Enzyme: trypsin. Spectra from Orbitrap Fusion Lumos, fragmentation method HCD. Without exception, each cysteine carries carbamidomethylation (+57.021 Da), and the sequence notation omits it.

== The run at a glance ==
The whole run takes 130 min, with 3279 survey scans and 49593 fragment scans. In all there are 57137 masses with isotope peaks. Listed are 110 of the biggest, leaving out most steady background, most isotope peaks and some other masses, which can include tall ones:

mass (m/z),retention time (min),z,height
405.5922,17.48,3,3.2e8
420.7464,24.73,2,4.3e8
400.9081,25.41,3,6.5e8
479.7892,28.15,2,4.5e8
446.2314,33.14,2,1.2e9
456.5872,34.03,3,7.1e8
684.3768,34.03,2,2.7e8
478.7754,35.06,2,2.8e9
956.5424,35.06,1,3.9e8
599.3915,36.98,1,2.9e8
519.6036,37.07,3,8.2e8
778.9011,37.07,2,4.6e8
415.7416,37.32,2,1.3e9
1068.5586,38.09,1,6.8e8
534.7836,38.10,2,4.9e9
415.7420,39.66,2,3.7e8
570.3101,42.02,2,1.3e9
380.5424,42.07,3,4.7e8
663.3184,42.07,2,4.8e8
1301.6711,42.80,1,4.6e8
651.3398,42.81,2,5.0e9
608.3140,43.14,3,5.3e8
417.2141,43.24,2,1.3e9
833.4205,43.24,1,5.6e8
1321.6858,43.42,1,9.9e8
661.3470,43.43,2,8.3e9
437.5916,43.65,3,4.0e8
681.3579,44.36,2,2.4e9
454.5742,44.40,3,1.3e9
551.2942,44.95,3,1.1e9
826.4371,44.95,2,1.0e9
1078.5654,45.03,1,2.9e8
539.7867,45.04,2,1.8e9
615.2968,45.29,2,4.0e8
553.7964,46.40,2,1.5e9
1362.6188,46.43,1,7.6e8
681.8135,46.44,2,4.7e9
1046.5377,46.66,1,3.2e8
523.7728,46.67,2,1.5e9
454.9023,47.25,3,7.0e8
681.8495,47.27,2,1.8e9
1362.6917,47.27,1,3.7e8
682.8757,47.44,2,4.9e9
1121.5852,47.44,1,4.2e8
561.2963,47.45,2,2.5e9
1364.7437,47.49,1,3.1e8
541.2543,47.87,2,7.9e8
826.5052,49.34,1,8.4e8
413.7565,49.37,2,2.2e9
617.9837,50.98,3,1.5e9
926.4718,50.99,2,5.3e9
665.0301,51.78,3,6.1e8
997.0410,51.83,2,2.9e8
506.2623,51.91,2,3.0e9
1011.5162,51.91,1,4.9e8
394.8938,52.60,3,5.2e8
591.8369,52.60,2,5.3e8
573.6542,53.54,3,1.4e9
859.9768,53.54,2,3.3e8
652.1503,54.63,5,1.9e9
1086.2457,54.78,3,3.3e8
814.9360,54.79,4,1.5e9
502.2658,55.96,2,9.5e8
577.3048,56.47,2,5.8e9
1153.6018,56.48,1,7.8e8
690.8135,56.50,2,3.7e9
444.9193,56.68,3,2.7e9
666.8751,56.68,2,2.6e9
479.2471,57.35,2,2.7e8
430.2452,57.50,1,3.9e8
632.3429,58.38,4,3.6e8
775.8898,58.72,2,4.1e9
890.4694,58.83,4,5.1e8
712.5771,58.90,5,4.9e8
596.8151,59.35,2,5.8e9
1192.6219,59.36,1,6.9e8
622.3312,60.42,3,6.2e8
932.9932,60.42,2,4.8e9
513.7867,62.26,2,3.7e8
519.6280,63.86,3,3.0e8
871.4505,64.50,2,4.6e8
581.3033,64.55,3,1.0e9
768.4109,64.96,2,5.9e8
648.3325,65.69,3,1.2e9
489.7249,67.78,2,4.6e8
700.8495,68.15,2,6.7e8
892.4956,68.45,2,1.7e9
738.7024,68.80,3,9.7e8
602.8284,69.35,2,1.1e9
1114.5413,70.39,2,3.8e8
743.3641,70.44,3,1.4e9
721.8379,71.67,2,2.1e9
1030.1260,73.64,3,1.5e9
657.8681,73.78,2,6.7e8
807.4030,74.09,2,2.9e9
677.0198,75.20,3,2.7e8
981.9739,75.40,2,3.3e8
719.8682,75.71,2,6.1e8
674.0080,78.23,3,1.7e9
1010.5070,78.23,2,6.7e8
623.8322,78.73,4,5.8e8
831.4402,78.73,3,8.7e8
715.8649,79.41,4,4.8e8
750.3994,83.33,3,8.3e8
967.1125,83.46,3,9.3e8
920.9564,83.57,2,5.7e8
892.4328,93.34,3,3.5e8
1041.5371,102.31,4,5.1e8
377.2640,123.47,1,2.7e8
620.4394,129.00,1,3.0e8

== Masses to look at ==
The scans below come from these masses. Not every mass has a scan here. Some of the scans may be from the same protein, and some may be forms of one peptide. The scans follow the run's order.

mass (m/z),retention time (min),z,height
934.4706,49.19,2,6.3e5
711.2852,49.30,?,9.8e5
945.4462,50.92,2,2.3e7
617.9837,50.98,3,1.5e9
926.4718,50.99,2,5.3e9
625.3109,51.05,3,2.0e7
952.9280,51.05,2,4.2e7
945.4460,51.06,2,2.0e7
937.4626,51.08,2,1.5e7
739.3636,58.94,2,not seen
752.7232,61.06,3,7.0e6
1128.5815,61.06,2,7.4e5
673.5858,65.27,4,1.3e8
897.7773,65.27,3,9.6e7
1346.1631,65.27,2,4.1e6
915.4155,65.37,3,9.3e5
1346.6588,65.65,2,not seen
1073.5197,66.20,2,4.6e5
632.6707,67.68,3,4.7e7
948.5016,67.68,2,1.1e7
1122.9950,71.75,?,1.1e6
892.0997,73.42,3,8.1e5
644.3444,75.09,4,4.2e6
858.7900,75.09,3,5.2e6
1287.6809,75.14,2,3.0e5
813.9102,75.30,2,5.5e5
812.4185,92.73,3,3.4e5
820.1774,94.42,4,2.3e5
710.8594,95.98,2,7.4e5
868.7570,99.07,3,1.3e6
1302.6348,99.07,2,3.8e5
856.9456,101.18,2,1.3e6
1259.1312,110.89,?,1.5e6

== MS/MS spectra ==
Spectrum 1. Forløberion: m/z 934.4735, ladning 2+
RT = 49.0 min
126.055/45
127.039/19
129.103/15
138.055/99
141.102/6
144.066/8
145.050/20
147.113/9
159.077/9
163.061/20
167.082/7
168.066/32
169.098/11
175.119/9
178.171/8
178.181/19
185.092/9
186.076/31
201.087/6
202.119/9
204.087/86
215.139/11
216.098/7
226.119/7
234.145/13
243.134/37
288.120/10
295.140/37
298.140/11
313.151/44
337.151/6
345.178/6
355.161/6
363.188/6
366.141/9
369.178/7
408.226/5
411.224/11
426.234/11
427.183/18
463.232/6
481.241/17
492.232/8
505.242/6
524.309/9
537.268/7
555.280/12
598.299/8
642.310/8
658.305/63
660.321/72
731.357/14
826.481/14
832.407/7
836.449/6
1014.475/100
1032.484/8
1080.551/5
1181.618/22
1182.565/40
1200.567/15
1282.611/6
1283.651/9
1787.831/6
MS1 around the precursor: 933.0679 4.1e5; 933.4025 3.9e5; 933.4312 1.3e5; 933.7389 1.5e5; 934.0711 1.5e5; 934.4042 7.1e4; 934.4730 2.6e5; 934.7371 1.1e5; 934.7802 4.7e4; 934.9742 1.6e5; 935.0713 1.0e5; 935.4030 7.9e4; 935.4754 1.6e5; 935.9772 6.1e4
Fragment annotation: 147.113 [y1]; 234.145 [y2]; 363.188 [y3]; 492.232 [y4]; 660.321 [y6]; 731.357 [y7]; 832.407 [y8]; 1032.484 [y10]; 1200.567 [y12]; 243.134 [b2]; 836.449 [b8]; 129.103 [y1-H2O]; 345.178 [y3-H2O]; 642.310 [y6-H2O]; 1014.475 [y10-H2O]; 1182.565 [y12-H2O]; 215.139 [a2]; 295.140 [internal-PSQ-H2O]; 298.140 [internal-PAE]; 313.151 [internal-PSQ]; 369.178 [internal-PAP(ox)S]; 426.234 [internal-IPSQ]; 427.183 [internal-PAEE]; 481.241 [internal-PSQPA]
Match: LEIPSQPAP(ox)STAPAEESK (more likely than not)

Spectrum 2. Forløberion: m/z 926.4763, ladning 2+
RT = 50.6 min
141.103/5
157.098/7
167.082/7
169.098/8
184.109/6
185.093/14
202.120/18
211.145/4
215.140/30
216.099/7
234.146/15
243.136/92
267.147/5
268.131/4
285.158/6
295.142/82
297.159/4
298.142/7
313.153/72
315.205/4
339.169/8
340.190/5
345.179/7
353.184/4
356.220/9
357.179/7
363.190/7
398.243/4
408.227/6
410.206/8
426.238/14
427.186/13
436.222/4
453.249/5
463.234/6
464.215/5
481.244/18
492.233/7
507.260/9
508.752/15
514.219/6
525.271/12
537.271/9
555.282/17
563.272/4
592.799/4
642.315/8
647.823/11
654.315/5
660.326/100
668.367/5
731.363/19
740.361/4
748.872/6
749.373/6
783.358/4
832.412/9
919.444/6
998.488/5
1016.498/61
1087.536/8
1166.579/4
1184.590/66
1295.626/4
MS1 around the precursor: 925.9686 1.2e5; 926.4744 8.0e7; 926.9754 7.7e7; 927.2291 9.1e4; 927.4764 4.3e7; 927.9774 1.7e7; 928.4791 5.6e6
Fragment annotation: 234.146 [y2]; 363.190 [y3]; 492.233 [y4]; 563.272 [y5]; 660.326 [y6]; 731.363 [y7]; 832.412 [y8]; 919.444 [y9]; 1016.498 [y10]; 508.752 [y10^2]; 1087.536 [y11]; 1184.590 [y12]; 592.799 [y12^2]; 748.872 [y15^2]; 243.136 [b2]; 356.220 [b3]; 668.367 [b6]; 345.179 [y3-H2O]; 642.315 [y6-H2O]; 998.488 [y10-H2O]; 1166.579 [y12-H2O]; 1295.626 [y13-NH3]; 647.823 [y13-H2O^2]; 740.361 [y15-NH3^2]; 215.140 [a2]; 141.103 [internal-PA-CO]; 157.098 [internal-PS-CO]; 167.082 [internal-PS-H2O]; 169.098 [internal-PA]; 185.093 [internal-PS]; 211.145 [internal-IP]; 216.099 [internal-SQ]; 295.142 [internal-PSQ-H2O]; 297.159 [internal-QPA]; 298.142 [internal-PAE]; 313.153 [internal-PSQ]; 340.190 [internal-EIP]; 353.184 [internal-PAPS]; 357.179 [internal-APST]; 410.206 [internal-PSQP]; 426.238 [internal-IPSQ]; 427.186 [internal-PAEE]; 481.244 [internal-PSQPA]; 514.219 [internal-PAEES]; 525.271 [internal-PAPSTA]; 749.373 [y15^2 iso1]
Match: LEIPSQPAPSTAPAEESK (almost certain)

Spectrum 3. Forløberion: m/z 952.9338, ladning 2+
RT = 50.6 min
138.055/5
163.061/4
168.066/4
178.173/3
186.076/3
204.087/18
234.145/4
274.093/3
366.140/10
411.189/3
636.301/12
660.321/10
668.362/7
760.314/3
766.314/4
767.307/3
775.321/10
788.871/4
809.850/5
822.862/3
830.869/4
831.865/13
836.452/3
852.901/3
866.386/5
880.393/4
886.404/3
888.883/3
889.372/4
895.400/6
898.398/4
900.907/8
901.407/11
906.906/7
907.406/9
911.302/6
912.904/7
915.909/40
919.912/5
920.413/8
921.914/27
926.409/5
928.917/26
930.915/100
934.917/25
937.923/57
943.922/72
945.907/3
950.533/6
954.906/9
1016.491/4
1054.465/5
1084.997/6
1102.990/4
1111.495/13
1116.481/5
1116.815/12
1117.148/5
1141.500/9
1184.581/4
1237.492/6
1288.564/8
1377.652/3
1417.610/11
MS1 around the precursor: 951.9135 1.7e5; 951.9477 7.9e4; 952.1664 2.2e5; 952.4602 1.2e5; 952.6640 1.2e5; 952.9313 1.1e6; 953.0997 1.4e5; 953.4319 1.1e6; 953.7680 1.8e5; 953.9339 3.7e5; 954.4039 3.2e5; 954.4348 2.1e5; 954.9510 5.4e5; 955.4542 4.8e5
Fragment annotation: nothing assigned
Match: not identified

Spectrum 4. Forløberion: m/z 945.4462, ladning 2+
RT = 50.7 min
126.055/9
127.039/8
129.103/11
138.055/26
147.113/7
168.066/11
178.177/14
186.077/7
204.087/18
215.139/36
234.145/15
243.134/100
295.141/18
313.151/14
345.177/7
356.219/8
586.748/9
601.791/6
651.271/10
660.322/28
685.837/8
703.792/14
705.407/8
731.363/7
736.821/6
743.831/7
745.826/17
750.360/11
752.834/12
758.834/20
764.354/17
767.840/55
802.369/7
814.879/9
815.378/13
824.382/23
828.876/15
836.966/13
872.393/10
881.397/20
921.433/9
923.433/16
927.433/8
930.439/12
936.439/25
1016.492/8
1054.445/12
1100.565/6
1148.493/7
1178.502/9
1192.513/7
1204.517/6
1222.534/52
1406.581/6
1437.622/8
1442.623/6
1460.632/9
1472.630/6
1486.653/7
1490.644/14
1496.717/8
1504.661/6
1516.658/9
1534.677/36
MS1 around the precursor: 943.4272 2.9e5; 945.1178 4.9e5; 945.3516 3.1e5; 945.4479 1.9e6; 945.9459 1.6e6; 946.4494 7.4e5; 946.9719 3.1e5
Fragment annotation: nothing assigned
Match: no peptide assigned

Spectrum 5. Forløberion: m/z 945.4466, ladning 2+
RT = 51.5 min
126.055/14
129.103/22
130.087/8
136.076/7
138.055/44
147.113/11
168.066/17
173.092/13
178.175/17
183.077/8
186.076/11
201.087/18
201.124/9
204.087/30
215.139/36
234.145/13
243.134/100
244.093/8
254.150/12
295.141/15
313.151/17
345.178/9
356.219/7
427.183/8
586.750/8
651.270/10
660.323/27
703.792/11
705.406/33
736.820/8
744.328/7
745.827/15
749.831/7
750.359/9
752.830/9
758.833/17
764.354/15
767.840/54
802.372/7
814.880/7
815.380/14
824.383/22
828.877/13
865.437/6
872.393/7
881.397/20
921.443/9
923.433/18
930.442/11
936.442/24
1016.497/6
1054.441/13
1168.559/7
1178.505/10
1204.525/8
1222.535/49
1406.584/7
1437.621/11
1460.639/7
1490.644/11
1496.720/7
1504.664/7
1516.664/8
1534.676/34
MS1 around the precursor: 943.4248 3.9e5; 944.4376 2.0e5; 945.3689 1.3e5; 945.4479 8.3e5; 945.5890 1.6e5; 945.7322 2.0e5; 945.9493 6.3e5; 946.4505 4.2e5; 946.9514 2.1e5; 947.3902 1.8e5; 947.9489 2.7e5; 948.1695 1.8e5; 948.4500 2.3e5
Fragment annotation: 147.113 [y1]; 234.145 [y2]; 1054.441 [y10]; 1222.535 [y12]; 1437.621 [y14]; 1534.676 [y15]; 767.840 [y15^2]; 824.383 [y16^2]; 243.134 [b2]; 356.219 [b3]; 129.103 [y1-H2O]; 130.087 [y1-NH3]; 345.178 [y3-H2O]; 1204.525 [y12-H2O]; 1516.664 [y15-H2O]; 758.833 [y15-H2O^2]; 815.380 [y16-H2O^2]; 215.139 [a2]; 936.442 [precursor-H2O^2]; 173.092 [internal-TA]; 295.141 [internal-PSQ-H2O]; 313.151 [internal-PSQ]
Match: LEIPSQPAPSTAPAEESK and a calcium ion in place of two protons (+37.947 Da), position not fixed by the fragments (about even)

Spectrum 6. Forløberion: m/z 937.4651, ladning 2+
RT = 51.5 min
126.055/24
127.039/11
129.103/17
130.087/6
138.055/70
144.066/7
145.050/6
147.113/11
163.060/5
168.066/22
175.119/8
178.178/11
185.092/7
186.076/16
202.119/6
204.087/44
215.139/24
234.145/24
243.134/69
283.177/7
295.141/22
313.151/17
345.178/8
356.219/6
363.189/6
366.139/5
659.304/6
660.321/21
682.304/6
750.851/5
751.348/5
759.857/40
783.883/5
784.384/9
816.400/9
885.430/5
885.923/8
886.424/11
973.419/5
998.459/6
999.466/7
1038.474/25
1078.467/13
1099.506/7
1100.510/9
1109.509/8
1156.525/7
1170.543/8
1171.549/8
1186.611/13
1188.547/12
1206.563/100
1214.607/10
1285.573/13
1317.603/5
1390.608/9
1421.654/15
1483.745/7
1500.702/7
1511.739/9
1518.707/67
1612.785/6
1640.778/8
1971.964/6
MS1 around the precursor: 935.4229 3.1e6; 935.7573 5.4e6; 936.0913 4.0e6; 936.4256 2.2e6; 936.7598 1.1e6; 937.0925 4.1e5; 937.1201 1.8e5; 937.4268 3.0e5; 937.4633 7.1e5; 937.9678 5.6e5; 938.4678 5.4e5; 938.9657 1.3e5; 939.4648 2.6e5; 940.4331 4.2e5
Relative to scan 2, this peptide measures about 21.98 Da heavier. The peaks in common include that scan's b2, b3, y2 and y3. Moved by the same mass, divided by the ion's charge: scan 2's y6 to 682.304, y10 to 1038.474, y11 to 1109.509, y12 to 1206.563, y15^2 to 759.857.
Fragment annotation: 147.113 [y1]; 234.145 [y2]; 363.189 [y3]; 682.304 [y6]; 1038.474 [y10]; 1109.509 [y11]; 1206.563 [y12]; 1421.654 [y14]; 1518.707 [y15]; 759.857 [y15^2]; 816.400 [y16^2]; 243.134 [b2]; 356.219 [b3]; 1511.739 [b15]; 1640.778 [b16]; 129.103 [y1-H2O]; 130.087 [y1-NH3]; 345.178 [y3-H2O]; 1188.547 [y12-H2O]; 1317.603 [y13-NH3]; 659.304 [y13-NH3^2]; 1500.702 [y15-H2O]; 750.851 [y15-H2O^2]; 751.348 [y15-NH3^2]; 215.139 [a2]; 1483.745 [a15]; 1612.785 [a16]; 185.092 [internal-PS]; 295.141 [internal-PSQ-H2O]; 313.151 [internal-PSQ]
Match: LEIPSQPAPSTAPAEESK, carrying a sodium ion in place of a proton (+21.982 Da) at an undetermined site (highly likely)

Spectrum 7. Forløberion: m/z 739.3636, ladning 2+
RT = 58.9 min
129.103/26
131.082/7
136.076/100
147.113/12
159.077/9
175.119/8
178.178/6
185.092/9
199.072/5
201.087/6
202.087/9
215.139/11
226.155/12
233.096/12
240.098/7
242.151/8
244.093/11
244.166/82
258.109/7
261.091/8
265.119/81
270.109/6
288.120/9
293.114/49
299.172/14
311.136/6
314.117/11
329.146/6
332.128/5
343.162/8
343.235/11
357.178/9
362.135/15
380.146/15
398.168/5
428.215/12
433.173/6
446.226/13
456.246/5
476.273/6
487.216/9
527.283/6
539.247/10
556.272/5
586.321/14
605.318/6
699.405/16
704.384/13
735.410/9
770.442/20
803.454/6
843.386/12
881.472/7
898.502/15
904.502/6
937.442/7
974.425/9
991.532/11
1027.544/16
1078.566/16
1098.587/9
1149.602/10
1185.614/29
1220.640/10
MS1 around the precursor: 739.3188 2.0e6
Fragment annotation: 147.113 [y1]; 244.166 [y2]; 343.235 [y3]; 586.321 [y5]; 699.405 [y6]; 770.442 [y7]; 898.502 [y8]; 1027.544 [y9]; 1098.587 [y10]; 1185.614 [y11]; 293.114 [b2]; 380.146 [b3]; 129.103 [y1-H2O]; 226.155 [y2-H2O]; 881.472 [y8-NH3]; 362.135 [b3-H2O]; 433.173 [b4-H2O]; 265.119 [a2]; 131.082 [internal-SA-CO]; 159.077 [internal-SA]; 201.087 [internal-AE]; 240.098 [internal-EQ-H2O]; 244.093 [internal-NE]; 258.109 [internal-EQ]; 270.109 [internal-ESA-H2O]; 288.120 [internal-ESA]; 299.172 [internal-ALN]; 311.136 [internal-AEQ-H2O]; 329.146 [internal-AEQ]; 343.162 [internal-NEV]; 357.178 [internal-LNE]; 428.215 [internal-ALNE]; 456.246 [internal-LNEV]; 136.076 [immonium Y]
Match: YESAEQALNEVPK (almost certain)

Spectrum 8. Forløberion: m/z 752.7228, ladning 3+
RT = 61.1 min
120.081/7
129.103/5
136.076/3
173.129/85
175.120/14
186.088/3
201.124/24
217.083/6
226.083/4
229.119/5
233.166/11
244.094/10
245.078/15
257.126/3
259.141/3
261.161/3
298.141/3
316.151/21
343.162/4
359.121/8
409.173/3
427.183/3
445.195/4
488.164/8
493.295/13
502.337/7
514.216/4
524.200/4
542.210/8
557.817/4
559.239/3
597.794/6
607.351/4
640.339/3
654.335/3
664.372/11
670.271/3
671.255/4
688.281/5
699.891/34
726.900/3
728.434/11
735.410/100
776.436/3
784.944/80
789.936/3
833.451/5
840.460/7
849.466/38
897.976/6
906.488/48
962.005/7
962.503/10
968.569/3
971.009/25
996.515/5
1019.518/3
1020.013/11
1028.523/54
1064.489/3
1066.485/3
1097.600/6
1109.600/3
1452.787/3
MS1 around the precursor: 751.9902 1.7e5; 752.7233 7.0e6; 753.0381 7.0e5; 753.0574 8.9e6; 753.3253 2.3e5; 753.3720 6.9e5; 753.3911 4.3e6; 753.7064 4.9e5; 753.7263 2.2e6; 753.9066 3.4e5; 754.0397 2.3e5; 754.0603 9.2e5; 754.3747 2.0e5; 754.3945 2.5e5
Fragment annotation: 175.120 [y1]; 502.337 [y4]; 728.434 [y6]; 493.295 [y8^2]; 557.817 [y9^2]; 607.351 [y10^2]; 664.372 [y11^2]; 699.891 [y12^2]; 735.410 [y13^2]; 784.944 [y14^2]; 849.466 [y15^2]; 906.488 [y16^2]; 971.009 [y17^2]; 1028.523 [y18^2]; 201.124 [b2]; 316.151 [b3]; 445.195 [b4]; 559.239 [b5]; 688.281 [b6]; 259.141 [y2-NH3]; 1097.600 [y9-NH3]; 1452.787 [y13-NH3]; 726.900 [y13-NH3^2]; 776.436 [y14-NH3^2]; 840.460 [y15-H2O^2]; 897.976 [y16-NH3^2]; 962.005 [y17-H2O^2]; 962.503 [y17-NH3^2]; 1019.518 [y18-H2O^2]; 1020.013 [y18-NH3^2]; 298.141 [b3-H2O]; 427.183 [b4-H2O]; 542.210 [b5-NH3]; 670.271 [b6-H2O]; 671.255 [b6-NH3]; 173.129 [a2]; 186.088 [internal-AN]; 217.083 [internal-DE-CO]; 226.083 [internal-EN-H2O]; 229.119 [internal-LD]; 244.094 [internal-EN]; 245.078 [internal-DE]; 257.126 [internal-AAN]; 343.162 [internal-NEV]; 359.121 [internal-DEN]; 488.164 [internal-DENE]
Match: SLDENEVAANVETRPELITR (almost certain)

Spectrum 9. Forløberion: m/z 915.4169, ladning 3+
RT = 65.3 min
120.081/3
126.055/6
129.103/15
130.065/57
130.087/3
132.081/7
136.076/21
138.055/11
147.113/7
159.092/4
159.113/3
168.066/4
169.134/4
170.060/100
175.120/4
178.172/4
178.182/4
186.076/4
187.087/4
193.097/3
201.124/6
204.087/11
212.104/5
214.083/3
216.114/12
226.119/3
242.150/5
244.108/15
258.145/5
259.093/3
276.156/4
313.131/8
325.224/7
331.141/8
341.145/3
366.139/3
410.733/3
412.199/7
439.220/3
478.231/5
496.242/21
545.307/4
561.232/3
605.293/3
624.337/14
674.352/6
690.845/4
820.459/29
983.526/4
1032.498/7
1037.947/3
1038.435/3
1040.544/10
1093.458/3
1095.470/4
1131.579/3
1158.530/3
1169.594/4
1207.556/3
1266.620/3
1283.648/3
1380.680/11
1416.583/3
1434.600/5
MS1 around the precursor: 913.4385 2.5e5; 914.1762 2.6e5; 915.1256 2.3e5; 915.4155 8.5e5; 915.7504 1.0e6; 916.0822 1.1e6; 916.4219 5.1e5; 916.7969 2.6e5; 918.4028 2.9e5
Fragment annotation: 147.113 [y1]; 276.156 [y2]; 439.220 [y3]; 496.242 [y4]; 624.337 [y5]; 820.459 [y7]; 410.733 [y7^2]; 983.526 [y8]; 1040.544 [y9]; 1169.594 [y10]; 1380.680 [y12]; 690.845 [y12^2]; 1207.556 [y20^2]; 244.108 [b2]; 331.141 [b3]; 129.103 [y1-H2O]; 130.087 [y1-NH3]; 258.145 [y2-H2O]; 478.231 [y4-H2O]; 313.131 [b3-H2O]; 412.199 [b4-H2O]; 216.114 [a2]; 212.104 [internal-PN]; 242.150 [internal-LQ]; 325.224 [internal-PVK]; 341.145 [internal-PNE]; 545.307 [internal-PVKGY]; 561.232 [internal-PNEGY]; 674.352 [internal-PVKGYE]; 136.076 [immonium Y]; 159.092 [immonium W]
Match: GWSVLQADKYYPNEGYPVKGYEK, carrying an iron(III) ion in place of three protons (+52.911 Da) at an undetermined site (highly likely)

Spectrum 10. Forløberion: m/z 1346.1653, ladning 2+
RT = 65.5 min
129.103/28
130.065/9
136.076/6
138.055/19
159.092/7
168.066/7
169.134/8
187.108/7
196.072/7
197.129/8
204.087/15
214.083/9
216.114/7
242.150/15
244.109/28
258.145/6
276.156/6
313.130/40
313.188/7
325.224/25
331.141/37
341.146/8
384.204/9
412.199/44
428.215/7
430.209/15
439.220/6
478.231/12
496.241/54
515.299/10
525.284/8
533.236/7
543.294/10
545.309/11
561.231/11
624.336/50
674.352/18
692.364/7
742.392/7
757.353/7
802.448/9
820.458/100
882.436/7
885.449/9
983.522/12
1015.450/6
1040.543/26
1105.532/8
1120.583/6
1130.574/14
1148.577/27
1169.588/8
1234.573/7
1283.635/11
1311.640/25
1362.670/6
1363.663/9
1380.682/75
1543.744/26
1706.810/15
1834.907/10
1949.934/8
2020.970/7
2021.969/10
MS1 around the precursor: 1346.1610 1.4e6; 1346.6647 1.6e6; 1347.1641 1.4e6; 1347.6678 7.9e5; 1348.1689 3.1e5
Against scan 9, the neutral mass is about 52.91 Da lighter. Recurring here: scan 9's y3, y4, y5, y7, y8, y9, y10 and y12.
Fragment annotation: 276.156 [y2]; 439.220 [y3]; 496.241 [y4]; 624.336 [y5]; 820.458 [y7]; 983.522 [y8]; 1040.543 [y9]; 1169.588 [y10]; 1283.635 [y11]; 1380.682 [y12]; 1543.744 [y13]; 1706.810 [y14]; 1834.907 [y15]; 1949.934 [y16]; 2020.970 [y17]; 244.109 [b2]; 331.141 [b3]; 430.209 [b4]; 543.294 [b5]; 742.392 [b7]; 1148.577 [b10]; 1311.640 [b11]; 129.103 [y1-H2O]; 258.145 [y2-H2O]; 478.231 [y4-H2O]; 802.448 [y7-H2O]; 1362.670 [y12-H2O]; 1363.663 [y12-NH3]; 313.130 [b3-H2O]; 412.199 [b4-H2O]; 525.284 [b5-H2O]; 1130.574 [b10-H2O]; 216.114 [a2]; 515.299 [a5]; 1120.583 [a10]; 169.134 [internal-PV-CO]; 187.108 [internal-SV]; 197.129 [internal-PV]; 242.150 [internal-LQ]; 313.188 [internal-LQA]; 325.224 [internal-PVK]; 341.146 [internal-PNE]; 428.215 [internal-LQAD]; 545.309 [internal-PVKGY]; 561.231 [internal-PNEGY]; 674.352 [internal-PVKGYE]; 136.076 [immonium Y]; 159.092 [immonium W]; 2021.969 [y17 iso1]
Match: GWSVLQADKYYPNEGYPVKGYEK (almost certain)

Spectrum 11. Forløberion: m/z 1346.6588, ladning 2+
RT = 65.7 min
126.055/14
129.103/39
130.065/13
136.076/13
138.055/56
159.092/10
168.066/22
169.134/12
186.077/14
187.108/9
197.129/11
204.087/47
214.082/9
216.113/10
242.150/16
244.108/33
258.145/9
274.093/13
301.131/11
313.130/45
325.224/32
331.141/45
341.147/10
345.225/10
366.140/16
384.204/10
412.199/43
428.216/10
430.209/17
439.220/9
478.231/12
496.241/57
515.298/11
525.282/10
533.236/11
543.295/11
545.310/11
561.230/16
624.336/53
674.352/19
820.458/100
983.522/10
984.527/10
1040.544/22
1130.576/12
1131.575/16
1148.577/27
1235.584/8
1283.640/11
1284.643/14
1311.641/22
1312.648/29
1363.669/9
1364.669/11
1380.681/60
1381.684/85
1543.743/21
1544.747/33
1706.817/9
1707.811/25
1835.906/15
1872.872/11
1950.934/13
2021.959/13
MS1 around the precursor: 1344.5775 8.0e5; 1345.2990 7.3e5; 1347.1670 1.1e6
Against scan 10, the neutral mass is about 0.99 Da heavier. Shared peaks include scan 10's b10, b11, y3, y4, y5, y7, y8 and y9. Moved by the same mass: scan 10's y14 to 1707.811, y15 to 1835.906, y16 to 1950.934, y17 to 2021.959.
Fragment annotation: 439.220 [y3]; 496.241 [y4]; 624.336 [y5]; 820.458 [y7]; 983.522 [y8]; 1040.544 [y9]; 1707.811 [y14]; 1835.906 [y15]; 1950.934 [y16]; 2021.959 [y17]; 244.108 [b2]; 331.141 [b3]; 430.209 [b4]; 543.295 [b5]; 1148.577 [b10]; 1311.641 [b11]; 129.103 [y1-H2O]; 258.145 [y2-H2O]; 478.231 [y4-H2O]; 1363.669 [y12-H2O]; 313.130 [b3-H2O]; 412.199 [b4-H2O]; 525.282 [b5-H2O]; 1130.576 [b10-H2O]; 216.113 [a2]; 515.298 [a5]; 1283.640 [a11]; 169.134 [internal-PV-CO]; 187.108 [internal-SV]; 197.129 [internal-PV]; 242.150 [internal-LQ]; 325.224 [internal-PVK]; 428.216 [internal-LQAD]; 545.310 [internal-PVKGY]; 674.352 [internal-PVKGYE]; 136.076 [immonium Y]; 159.092 [immonium W]; 984.527 [y8 iso1]; 1131.575 [b10-H2O iso1]; 1284.643 [a11 iso1]; 1312.648 [b11 iso1]; 1364.669 [y12-H2O iso1]
Match: GWSVLQADKYYPN(deam)EGYPVKGYEK (more likely than not) / GWSVLQADKYYPNEGYPVKGYEK with an M+1 precursor (less likely)

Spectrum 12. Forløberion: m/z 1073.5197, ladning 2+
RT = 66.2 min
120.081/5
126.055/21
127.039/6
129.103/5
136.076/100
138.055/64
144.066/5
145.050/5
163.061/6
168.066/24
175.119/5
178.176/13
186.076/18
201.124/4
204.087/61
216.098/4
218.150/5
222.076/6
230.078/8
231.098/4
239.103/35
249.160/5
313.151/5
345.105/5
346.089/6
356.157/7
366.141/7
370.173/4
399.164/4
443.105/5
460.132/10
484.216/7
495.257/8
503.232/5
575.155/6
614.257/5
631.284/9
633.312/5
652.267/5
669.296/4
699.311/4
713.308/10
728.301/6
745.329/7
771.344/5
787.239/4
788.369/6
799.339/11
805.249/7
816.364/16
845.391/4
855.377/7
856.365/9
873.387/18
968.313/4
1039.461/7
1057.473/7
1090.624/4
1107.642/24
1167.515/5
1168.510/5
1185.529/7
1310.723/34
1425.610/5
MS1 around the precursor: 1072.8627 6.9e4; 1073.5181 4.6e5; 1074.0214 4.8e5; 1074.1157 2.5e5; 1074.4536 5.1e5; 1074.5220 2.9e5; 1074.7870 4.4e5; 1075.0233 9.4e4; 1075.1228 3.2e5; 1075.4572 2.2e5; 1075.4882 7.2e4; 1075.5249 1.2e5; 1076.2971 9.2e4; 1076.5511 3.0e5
Fragment annotation: 218.150 [y2]; 495.257 [y4]; 633.312 [b6]; 1425.610 [b13]; 713.308 [b13^2]; 129.103 [y1-H2O]; 201.124 [y2-NH3]; 366.141 [b4-NH3]; 845.391 [b8-H2O]; 136.076 [immonium Y]
Match: PNGNHLTESQMTDLINYAK (about even)

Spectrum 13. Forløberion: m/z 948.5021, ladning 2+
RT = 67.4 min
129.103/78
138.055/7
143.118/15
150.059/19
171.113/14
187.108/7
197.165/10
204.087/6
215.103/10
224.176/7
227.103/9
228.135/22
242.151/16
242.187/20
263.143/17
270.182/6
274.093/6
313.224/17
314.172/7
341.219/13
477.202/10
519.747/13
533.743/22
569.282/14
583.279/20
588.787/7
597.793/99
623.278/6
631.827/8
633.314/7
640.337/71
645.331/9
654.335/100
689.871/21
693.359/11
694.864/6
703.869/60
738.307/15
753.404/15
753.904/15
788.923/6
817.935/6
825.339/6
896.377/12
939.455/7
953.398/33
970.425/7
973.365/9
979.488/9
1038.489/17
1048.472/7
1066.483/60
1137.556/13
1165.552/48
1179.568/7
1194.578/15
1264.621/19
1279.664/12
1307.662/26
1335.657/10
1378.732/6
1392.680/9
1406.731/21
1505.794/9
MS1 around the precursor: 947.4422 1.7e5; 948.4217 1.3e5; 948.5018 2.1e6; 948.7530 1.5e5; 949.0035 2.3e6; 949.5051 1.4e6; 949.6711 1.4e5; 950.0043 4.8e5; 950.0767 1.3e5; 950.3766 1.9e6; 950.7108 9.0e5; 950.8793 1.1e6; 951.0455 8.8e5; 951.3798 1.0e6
Fragment annotation: 150.059 [y1]; 263.143 [y2]; 242.187 [b2]; 979.488 [b9]; 1137.556 [b11]; 569.282 [b11^2]; 1194.578 [b12]; 597.793 [b12^2]; 1307.662 [b13]; 654.335 [b13^2]; 1406.731 [b14]; 703.869 [b14^2]; 1505.794 [b15]; 753.404 [b15^2]; 788.923 [b16^2]; 224.176 [b2-H2O]; 588.787 [b12-H2O^2]; 645.331 [b13-H2O^2]; 694.864 [b14-H2O^2]; 1279.664 [a13]; 1378.732 [a14]; 228.135 [internal-VAG]; 242.151 [internal-AGL]; 270.182 [internal-GLV]; 341.219 [internal-AGLV]; 623.278 [internal-PETGTH]; 753.904 [b15^2 iso1]
Match: KLPETGTHDSAGLVVAGLM (almost certain)

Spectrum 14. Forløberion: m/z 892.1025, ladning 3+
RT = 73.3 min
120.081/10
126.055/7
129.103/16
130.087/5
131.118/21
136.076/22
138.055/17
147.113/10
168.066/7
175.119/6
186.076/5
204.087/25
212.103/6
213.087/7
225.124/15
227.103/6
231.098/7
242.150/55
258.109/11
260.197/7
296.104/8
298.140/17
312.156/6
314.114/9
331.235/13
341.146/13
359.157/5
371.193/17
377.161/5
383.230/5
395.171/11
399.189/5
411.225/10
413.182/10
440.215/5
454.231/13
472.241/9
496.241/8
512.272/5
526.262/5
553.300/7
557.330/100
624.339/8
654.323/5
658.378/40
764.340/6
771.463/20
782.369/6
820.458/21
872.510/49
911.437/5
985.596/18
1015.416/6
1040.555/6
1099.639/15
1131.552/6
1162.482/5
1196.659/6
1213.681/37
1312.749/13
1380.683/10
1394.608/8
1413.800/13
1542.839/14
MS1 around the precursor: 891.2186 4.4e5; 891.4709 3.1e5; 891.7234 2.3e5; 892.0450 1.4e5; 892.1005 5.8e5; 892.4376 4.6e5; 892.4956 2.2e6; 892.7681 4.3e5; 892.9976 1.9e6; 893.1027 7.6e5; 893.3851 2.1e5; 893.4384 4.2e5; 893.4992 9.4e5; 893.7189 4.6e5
Fragment annotation: nothing assigned
Match: no reliable match

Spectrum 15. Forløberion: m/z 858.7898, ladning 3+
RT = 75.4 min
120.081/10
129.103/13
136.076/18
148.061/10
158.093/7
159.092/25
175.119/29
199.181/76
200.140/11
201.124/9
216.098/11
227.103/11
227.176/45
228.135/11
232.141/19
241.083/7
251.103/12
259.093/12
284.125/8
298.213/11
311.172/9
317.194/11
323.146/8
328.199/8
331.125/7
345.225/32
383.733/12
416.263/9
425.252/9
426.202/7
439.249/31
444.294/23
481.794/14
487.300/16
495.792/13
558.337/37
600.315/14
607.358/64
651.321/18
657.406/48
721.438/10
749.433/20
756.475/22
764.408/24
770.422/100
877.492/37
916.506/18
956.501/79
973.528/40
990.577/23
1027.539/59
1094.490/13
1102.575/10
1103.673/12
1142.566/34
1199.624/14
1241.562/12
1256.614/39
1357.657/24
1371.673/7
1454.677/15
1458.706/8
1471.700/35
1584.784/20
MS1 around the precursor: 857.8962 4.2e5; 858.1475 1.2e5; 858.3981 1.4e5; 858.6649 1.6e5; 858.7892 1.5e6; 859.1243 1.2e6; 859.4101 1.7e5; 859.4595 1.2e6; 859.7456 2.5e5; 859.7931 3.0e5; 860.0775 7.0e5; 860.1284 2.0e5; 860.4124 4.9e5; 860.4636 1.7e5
Fragment annotation: 175.119 [y1]; 232.141 [y2]; 345.225 [y3]; 444.294 [y4]; 607.358 [y5]; 770.422 [y6]; 956.501 [y7]; 1027.539 [y8]; 1142.566 [y9]; 1256.614 [y10]; 1357.657 [y11]; 1471.700 [y12]; 1584.784 [y13]; 227.176 [b2]; 298.213 [b3]; 749.433 [b7]; 877.492 [b8]; 439.249 [b8^2]; 990.577 [b9]; 495.792 [b9^2]; 158.093 [y1-NH3]; 328.199 [y3-NH3]; 1454.677 [y12-NH3]; 199.181 [a2]; 721.438 [a7]; 200.140 [internal-LN-CO]; 216.098 [internal-NT]; 228.135 [internal-LN]; 323.146 [internal-GHQ]; 331.125 [internal-TND]; 426.202 [internal-YYV]; 136.076 [immonium Y]; 159.092 [immonium W]
Match: LLAEKGHQILNTNDAWYYVLGR (almost certain)
Probable co-eluting peptide: GAASSTDSLDTLSNGPEGCVVAAVAAR (3+), giving 317.194 [y3]; 416.263 [y4]; 487.300 [y5]; 558.337 [y6]; 657.406 [y7]; 756.475 [y8]; 916.506 [y9]; 973.528 [y10]; 1102.575 [y11]; 1199.624 [y12]

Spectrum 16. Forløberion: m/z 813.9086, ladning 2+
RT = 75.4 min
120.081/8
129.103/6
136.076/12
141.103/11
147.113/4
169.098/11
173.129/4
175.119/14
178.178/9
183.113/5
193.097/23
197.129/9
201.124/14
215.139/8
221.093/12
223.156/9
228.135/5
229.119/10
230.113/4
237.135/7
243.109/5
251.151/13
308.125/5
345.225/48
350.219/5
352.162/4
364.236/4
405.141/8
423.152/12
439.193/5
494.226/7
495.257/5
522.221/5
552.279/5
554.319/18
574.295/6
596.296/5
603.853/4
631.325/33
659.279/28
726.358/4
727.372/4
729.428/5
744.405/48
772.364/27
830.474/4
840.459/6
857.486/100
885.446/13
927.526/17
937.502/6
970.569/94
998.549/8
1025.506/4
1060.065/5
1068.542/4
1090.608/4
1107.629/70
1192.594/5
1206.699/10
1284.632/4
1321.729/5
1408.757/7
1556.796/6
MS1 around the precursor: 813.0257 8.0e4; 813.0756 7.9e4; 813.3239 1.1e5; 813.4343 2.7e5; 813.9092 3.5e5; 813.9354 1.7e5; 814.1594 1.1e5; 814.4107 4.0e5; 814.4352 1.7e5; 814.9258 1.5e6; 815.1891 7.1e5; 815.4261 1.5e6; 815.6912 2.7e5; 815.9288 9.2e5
Fragment annotation: 147.113 [y1]; 495.257 [y4]; 937.502 [y8]; 1068.542 [y9]; 215.139 [b2]; 129.103 [y1-H2O]; 201.124 [y2-NH3]; 197.129 [b2-H2O]; 136.076 [immonium Y]
Match: LTESQMTDLINYAK (more likely than not)

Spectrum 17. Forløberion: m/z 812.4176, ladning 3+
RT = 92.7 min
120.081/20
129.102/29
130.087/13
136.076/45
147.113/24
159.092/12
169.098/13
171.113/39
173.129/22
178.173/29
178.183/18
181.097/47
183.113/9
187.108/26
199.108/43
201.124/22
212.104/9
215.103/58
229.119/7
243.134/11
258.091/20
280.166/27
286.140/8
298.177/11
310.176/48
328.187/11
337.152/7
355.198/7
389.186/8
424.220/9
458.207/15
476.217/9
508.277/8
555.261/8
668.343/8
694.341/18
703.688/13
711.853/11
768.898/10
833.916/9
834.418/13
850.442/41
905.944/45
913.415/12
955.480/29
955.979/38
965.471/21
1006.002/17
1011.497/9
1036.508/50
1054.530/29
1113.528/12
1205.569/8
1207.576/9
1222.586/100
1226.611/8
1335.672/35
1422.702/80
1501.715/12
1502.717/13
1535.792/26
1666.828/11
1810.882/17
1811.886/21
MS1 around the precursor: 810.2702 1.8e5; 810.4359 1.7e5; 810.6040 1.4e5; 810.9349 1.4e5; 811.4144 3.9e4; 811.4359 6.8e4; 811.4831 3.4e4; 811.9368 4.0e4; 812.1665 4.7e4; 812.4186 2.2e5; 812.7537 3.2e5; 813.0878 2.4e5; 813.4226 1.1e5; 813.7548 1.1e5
Fragment annotation: 147.113 [y1]; 310.176 [y2]; 694.341 [y6]; 850.442 [y7]; 965.471 [y8]; 1036.508 [y9]; 1222.586 [y10]; 1335.672 [y11]; 668.343 [y11^2]; 1422.702 [y12]; 711.853 [y12^2]; 1535.792 [y13]; 1666.828 [y14]; 833.916 [y14^2]; 1810.882 [y16]; 905.944 [y16^2]; 955.480 [y17^2]; 1006.002 [y18^2]; 1054.530 [y19^2]; 215.103 [b2]; 328.187 [b3]; 129.102 [y1-H2O]; 130.087 [y1-NH3]; 1205.569 [y10-NH3]; 508.277 [b5-H2O]; 187.108 [a2]; 171.113 [internal-PT-CO]; 173.129 [internal-TV-CO]; 181.097 [internal-PT-H2O]; 183.113 [internal-TV-H2O]; 199.108 [internal-PT]; 201.124 [internal-TV]; 229.119 [internal-DL]; 280.166 [internal-PTV-H2O]; 298.177 [internal-PTV]; 355.198 [internal-PTVG]; 389.186 [internal-GSML]; 136.076 [immonium Y]; 159.092 [immonium W]; 834.418 [y14^2 iso1]; 955.979 [y17^2 iso1]; 1811.886 [y16 iso1]
Match: VDLPTVGSMLSIWADRPSAEYK (almost certain)

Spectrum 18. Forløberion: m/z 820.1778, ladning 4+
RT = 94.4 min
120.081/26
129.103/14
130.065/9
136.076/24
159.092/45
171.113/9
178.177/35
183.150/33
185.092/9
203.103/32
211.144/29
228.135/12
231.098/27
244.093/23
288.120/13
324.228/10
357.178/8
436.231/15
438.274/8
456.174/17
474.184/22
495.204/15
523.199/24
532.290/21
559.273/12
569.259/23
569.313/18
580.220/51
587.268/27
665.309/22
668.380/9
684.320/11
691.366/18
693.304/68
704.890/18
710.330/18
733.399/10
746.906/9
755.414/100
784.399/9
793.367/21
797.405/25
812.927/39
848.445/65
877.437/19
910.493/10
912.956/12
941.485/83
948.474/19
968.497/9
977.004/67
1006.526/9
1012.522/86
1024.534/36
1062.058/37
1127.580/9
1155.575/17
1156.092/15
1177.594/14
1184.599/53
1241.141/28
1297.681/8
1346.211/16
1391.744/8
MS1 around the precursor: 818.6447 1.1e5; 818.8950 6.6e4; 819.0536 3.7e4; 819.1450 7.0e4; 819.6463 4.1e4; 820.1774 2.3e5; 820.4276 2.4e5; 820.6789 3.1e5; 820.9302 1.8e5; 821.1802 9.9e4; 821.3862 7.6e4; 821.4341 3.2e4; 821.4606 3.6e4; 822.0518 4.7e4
Fragment annotation: 704.890 [y12^2]; 755.414 [y13^2]; 812.927 [y14^2]; 848.445 [y15^2]; 941.485 [y16^2]; 977.004 [y17^2]; 1012.522 [y18^2]; 1062.058 [y19^2]; 1127.580 [y20^2]; 1156.092 [y21^2]; 1184.599 [y22^2]; 1241.141 [y23^2]; 1297.681 [y24^2]; 1346.211 [y25^2]; 231.098 [b2]; 288.120 [b3]; 474.184 [b5]; 587.268 [b6]; 684.320 [b7]; 797.405 [b8]; 910.493 [b9]; 1024.534 [b11]; 1155.575 [b12]; 129.103 [y1-H2O]; 1391.744 [y12-NH3]; 746.906 [y13-NH3^2]; 968.497 [y17-NH3^2]; 456.174 [b5-H2O]; 569.259 [b6-H2O]; 1006.526 [b11-H2O]; 203.103 [a2]; 559.273 [a6]; 171.113 [internal-IG]; 183.150 [internal-IP-CO]; 185.092 [internal-PS]; 211.144 [internal-IP]; 228.135 [internal-IGG]; 244.093 [internal-GAD]; 324.228 [internal-IPI]; 357.178 [internal-GADI]; 438.274 [internal-PIIGG]; 569.313 [internal-PIIGGM]; 120.081 [immonium F]; 136.076 [immonium Y]; 159.092 [immonium W]
Match: TEGADIPIIGGMVAAWADTPSARYSPSRLFK (almost certain)

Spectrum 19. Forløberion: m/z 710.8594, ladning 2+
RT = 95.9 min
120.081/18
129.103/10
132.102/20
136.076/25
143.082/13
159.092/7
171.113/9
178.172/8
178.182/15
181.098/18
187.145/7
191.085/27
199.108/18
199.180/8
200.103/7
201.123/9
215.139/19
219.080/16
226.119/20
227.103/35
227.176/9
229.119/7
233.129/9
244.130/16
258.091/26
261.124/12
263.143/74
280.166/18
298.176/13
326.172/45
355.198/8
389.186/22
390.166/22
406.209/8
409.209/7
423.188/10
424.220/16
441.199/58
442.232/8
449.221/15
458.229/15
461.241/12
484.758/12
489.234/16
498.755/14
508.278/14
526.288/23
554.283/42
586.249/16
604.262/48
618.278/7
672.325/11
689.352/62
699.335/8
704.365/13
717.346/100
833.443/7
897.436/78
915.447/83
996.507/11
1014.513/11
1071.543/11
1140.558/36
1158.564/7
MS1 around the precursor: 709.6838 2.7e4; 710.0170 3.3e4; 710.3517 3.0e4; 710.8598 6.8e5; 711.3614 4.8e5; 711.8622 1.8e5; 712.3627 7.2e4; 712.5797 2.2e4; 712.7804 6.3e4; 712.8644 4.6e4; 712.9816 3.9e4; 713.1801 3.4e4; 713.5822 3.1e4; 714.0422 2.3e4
Fragment annotation: 132.102 [y1]; 263.143 [y2]; 704.365 [y7]; 261.124 [b2]; 390.166 [b3]; 489.234 [b4]; 604.262 [b5]; 717.346 [b6]; 915.447 [b8]; 1014.513 [b9]; 1071.543 [b10]; 1158.564 [b11]; 389.186 [y4-H2O]; 586.249 [b5-H2O]; 699.335 [b6-H2O]; 897.436 [b8-H2O]; 996.507 [b9-H2O]; 1140.558 [b11-H2O]; 233.129 [a2]; 461.241 [a4]; 689.352 [a6]; 171.113 [internal-PT-CO]; 181.098 [internal-PT-H2O]; 191.085 [internal-SM-CO]; 199.108 [internal-PT]; 201.123 [internal-TV]; 219.080 [internal-SM]; 226.119 [internal-VGS-H2O]; 227.103 [internal-PE]; 229.119 [internal-EV]; 244.130 [internal-VGS]; 280.166 [internal-PTV-H2O]; 298.176 [internal-PTV]; 326.172 [internal-PEV]; 355.198 [internal-PTVG]; 441.199 [internal-PEVD]; 442.232 [internal-PTVGS]; 554.283 [internal-PEVDL]; 136.076 [immonium Y]
Match: YPEVDLPTVGSML (highly likely)

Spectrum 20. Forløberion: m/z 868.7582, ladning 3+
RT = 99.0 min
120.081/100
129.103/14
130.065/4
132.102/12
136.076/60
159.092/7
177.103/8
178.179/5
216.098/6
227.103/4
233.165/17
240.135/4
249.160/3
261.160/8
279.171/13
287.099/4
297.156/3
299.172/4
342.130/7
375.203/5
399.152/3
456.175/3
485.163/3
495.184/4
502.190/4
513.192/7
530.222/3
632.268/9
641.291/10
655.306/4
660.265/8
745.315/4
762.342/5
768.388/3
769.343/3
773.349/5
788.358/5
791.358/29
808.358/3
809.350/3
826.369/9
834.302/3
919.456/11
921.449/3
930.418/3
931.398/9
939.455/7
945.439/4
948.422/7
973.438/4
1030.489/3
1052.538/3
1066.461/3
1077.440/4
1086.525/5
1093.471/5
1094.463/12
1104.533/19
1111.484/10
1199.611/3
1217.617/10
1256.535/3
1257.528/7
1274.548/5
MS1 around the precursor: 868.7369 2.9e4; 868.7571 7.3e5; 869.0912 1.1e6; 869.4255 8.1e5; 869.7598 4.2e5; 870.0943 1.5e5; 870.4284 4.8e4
Fragment annotation: 132.102 [y1]; 279.171 [y2]; 791.358 [y8]; 919.456 [y9]; 1104.533 [y11]; 1217.617 [y12]; 261.160 [b2]; 375.203 [b3]; 762.342 [b7]; 948.422 [b8]; 1111.484 [b9]; 1274.548 [b10]; 773.349 [y8-H2O]; 1030.489 [y10-NH3]; 1086.525 [y11-H2O]; 1199.611 [y12-H2O]; 745.315 [b7-NH3]; 930.418 [b8-H2O]; 931.398 [b8-NH3]; 1093.471 [b9-H2O]; 1094.463 [b9-NH3]; 1256.535 [b10-H2O]; 1257.528 [b10-NH3]; 233.165 [a2]; 216.098 [internal-NT]; 227.103 [internal-PE]; 287.099 [internal-NGD]; 299.172 [internal-LGQ]; 342.130 [internal-PED]; 399.152 [internal-PEDG]; 456.175 [internal-PEDGG]; 513.192 [internal-PEDGGG]; 120.081 [immonium F]; 136.076 [immonium Y]; 159.092 [immonium W]
Match: FLNTNGDWYYILGQKPEDGGGFL (almost certain)

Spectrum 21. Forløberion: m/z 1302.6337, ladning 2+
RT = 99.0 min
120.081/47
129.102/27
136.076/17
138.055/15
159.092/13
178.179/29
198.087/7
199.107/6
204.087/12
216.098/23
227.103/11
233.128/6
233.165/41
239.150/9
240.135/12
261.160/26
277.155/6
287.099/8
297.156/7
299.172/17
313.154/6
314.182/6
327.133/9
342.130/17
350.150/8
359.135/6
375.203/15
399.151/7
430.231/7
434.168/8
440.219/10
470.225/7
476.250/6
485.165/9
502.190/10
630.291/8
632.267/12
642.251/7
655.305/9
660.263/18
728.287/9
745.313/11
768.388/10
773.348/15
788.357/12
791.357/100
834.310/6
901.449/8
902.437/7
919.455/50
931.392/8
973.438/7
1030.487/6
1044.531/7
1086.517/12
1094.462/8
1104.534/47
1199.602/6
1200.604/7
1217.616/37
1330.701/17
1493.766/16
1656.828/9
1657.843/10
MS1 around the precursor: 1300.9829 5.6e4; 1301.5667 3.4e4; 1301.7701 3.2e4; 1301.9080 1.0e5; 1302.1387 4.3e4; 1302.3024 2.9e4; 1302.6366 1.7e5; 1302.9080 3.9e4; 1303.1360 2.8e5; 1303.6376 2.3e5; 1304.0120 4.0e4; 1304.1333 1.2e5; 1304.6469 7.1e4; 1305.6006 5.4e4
The same neutral mass as scan 20, in a different charge state and at about the same time. The peaks in common include scan 20's b2, b3, y8, y9, y11 and y12.
Fragment annotation: 791.357 [y8]; 919.455 [y9]; 1104.534 [y11]; 1217.616 [y12]; 1330.701 [y13]; 1493.766 [y14]; 1656.828 [y15]; 261.160 [b2]; 375.203 [b3]; 476.250 [b4]; 773.348 [y8-H2O]; 901.449 [y9-H2O]; 1030.487 [y10-NH3]; 1086.517 [y11-H2O]; 1199.602 [y12-H2O]; 630.291 [b6-NH3]; 745.313 [b7-NH3]; 931.392 [b8-NH3]; 1094.462 [b9-NH3]; 233.165 [a2]; 198.087 [internal-NT-H2O]; 199.107 [internal-PE-CO]; 216.098 [internal-NT]; 227.103 [internal-PE]; 277.155 [internal-YI]; 287.099 [internal-NGD]; 299.172 [internal-LGQ]; 314.182 [internal-GQK]; 327.133 [internal-YY]; 342.130 [internal-PED]; 350.150 [internal-WY]; 359.135 [internal-GDW]; 399.151 [internal-PEDG]; 440.219 [internal-YYI]; 470.225 [internal-KPED]; 120.081 [immonium F]; 136.076 [immonium Y]; 159.092 [immonium W]; 1200.604 [y12-H2O iso1]; 1657.843 [y15 iso1]
Match: FLNTNGDWYYILGQKPEDGGGFL (highly likely)

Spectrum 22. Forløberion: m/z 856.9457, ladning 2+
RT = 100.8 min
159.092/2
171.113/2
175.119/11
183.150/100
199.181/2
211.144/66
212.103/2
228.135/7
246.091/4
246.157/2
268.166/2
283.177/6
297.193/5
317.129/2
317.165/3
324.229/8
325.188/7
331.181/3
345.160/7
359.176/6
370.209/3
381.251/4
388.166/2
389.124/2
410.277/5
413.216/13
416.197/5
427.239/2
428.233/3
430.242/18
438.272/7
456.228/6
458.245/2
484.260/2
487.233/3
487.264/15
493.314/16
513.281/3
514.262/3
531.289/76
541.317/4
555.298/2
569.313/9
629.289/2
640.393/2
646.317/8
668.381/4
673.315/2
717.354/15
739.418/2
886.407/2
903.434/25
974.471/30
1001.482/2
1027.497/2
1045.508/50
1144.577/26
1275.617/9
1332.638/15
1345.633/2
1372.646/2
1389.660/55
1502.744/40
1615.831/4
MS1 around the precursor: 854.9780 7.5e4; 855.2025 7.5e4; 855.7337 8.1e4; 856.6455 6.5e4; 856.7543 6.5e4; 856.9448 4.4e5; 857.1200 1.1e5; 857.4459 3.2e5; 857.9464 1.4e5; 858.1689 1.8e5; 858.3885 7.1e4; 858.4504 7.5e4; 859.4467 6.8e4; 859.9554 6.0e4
Fragment annotation: 175.119 [y1]; 246.157 [y2]; 430.242 [y4]; 531.289 [y5]; 646.317 [y6]; 717.354 [y7]; 903.434 [y8]; 974.471 [y9]; 1045.508 [y10]; 1144.577 [y11]; 1275.617 [y12]; 1332.638 [y13]; 1389.660 [y14]; 1502.744 [y15]; 1615.831 [y16]; 211.144 [b2]; 324.229 [b3]; 381.251 [b4]; 438.272 [b5]; 569.313 [b6]; 668.381 [b7]; 739.418 [b8]; 413.216 [y4-NH3]; 513.281 [y5-H2O]; 514.262 [y5-NH3]; 629.289 [y6-NH3]; 886.407 [y8-NH3]; 1027.497 [y10-H2O]; 1372.646 [y14-NH3]; 183.150 [a2]; 410.277 [a5]; 541.317 [a6]; 171.113 [internal-IG]; 228.135 [internal-IGG]; 246.091 [internal-GGM]; 345.160 [internal-GGMV]; 359.176 [internal-IGGM]; 428.233 [internal-VAAW]; 159.092 [immonium W]
Match: PIIGGMVAAWADTPSAR (almost certain)

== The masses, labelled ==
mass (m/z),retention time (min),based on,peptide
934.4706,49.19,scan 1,LEIPSQPAP(ox)STAPAEESK (uncertain)
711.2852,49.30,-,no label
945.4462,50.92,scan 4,no label
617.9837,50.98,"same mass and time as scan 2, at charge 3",LEIPSQPAPSTAPAEESK
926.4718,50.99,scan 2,LEIPSQPAPSTAPAEESK
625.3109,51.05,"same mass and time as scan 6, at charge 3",LEIPSQPAPSTAPAEESK with a sodium ion in place of a proton (+21.982 Da); the site is not settled
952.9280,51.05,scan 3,no label
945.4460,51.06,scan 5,"LEIPSQPAPSTAPAEESK, carrying a calcium ion in place of two protons (+37.947 Da) at an undetermined site (only a guess)"
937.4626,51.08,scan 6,LEIPSQPAPSTAPAEESK with a sodium ion in place of a proton (+21.982 Da) (unlocalised)
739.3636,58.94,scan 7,YESAEQALNEVPK
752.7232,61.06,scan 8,SLDENEVAANVETRPELITR
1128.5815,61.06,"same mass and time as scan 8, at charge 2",SLDENEVAANVETRPELITR
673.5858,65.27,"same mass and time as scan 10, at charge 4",GWSVLQADKYYPNEGYPVKGYEK
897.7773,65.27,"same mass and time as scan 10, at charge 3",GWSVLQADKYYPNEGYPVKGYEK
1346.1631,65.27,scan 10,GWSVLQADKYYPNEGYPVKGYEK
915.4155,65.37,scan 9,"GWSVLQADKYYPNEGYPVKGYEK, carrying an iron(III) ion in place of three protons (+52.911 Da) at an undetermined site"
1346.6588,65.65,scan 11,GWSVLQADKYYPN(deam)EGYPVKGYEK (uncertain)
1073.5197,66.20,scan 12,PNGNHLTESQMTDLINYAK (uncertain)
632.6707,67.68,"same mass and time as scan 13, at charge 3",KLPETGTHDSAGLVVAGLM
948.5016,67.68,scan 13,KLPETGTHDSAGLVVAGLM
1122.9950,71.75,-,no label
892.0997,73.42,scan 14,no label
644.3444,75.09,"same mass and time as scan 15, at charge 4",LLAEKGHQILNTNDAWYYVLGR
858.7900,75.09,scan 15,LLAEKGHQILNTNDAWYYVLGR
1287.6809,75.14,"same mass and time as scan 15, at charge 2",LLAEKGHQILNTNDAWYYVLGR
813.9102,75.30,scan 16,LTESQMTDLINYAK (uncertain)
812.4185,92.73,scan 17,VDLPTVGSMLSIWADRPSAEYK
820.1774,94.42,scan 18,TEGADIPIIGGMVAAWADTPSARYSPSRLFK
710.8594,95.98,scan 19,YPEVDLPTVGSML
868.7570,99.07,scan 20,FLNTNGDWYYILGQKPEDGGGFL
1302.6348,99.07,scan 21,FLNTNGDWYYILGQKPEDGGGFL
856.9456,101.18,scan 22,PIIGGMVAAWADTPSAR
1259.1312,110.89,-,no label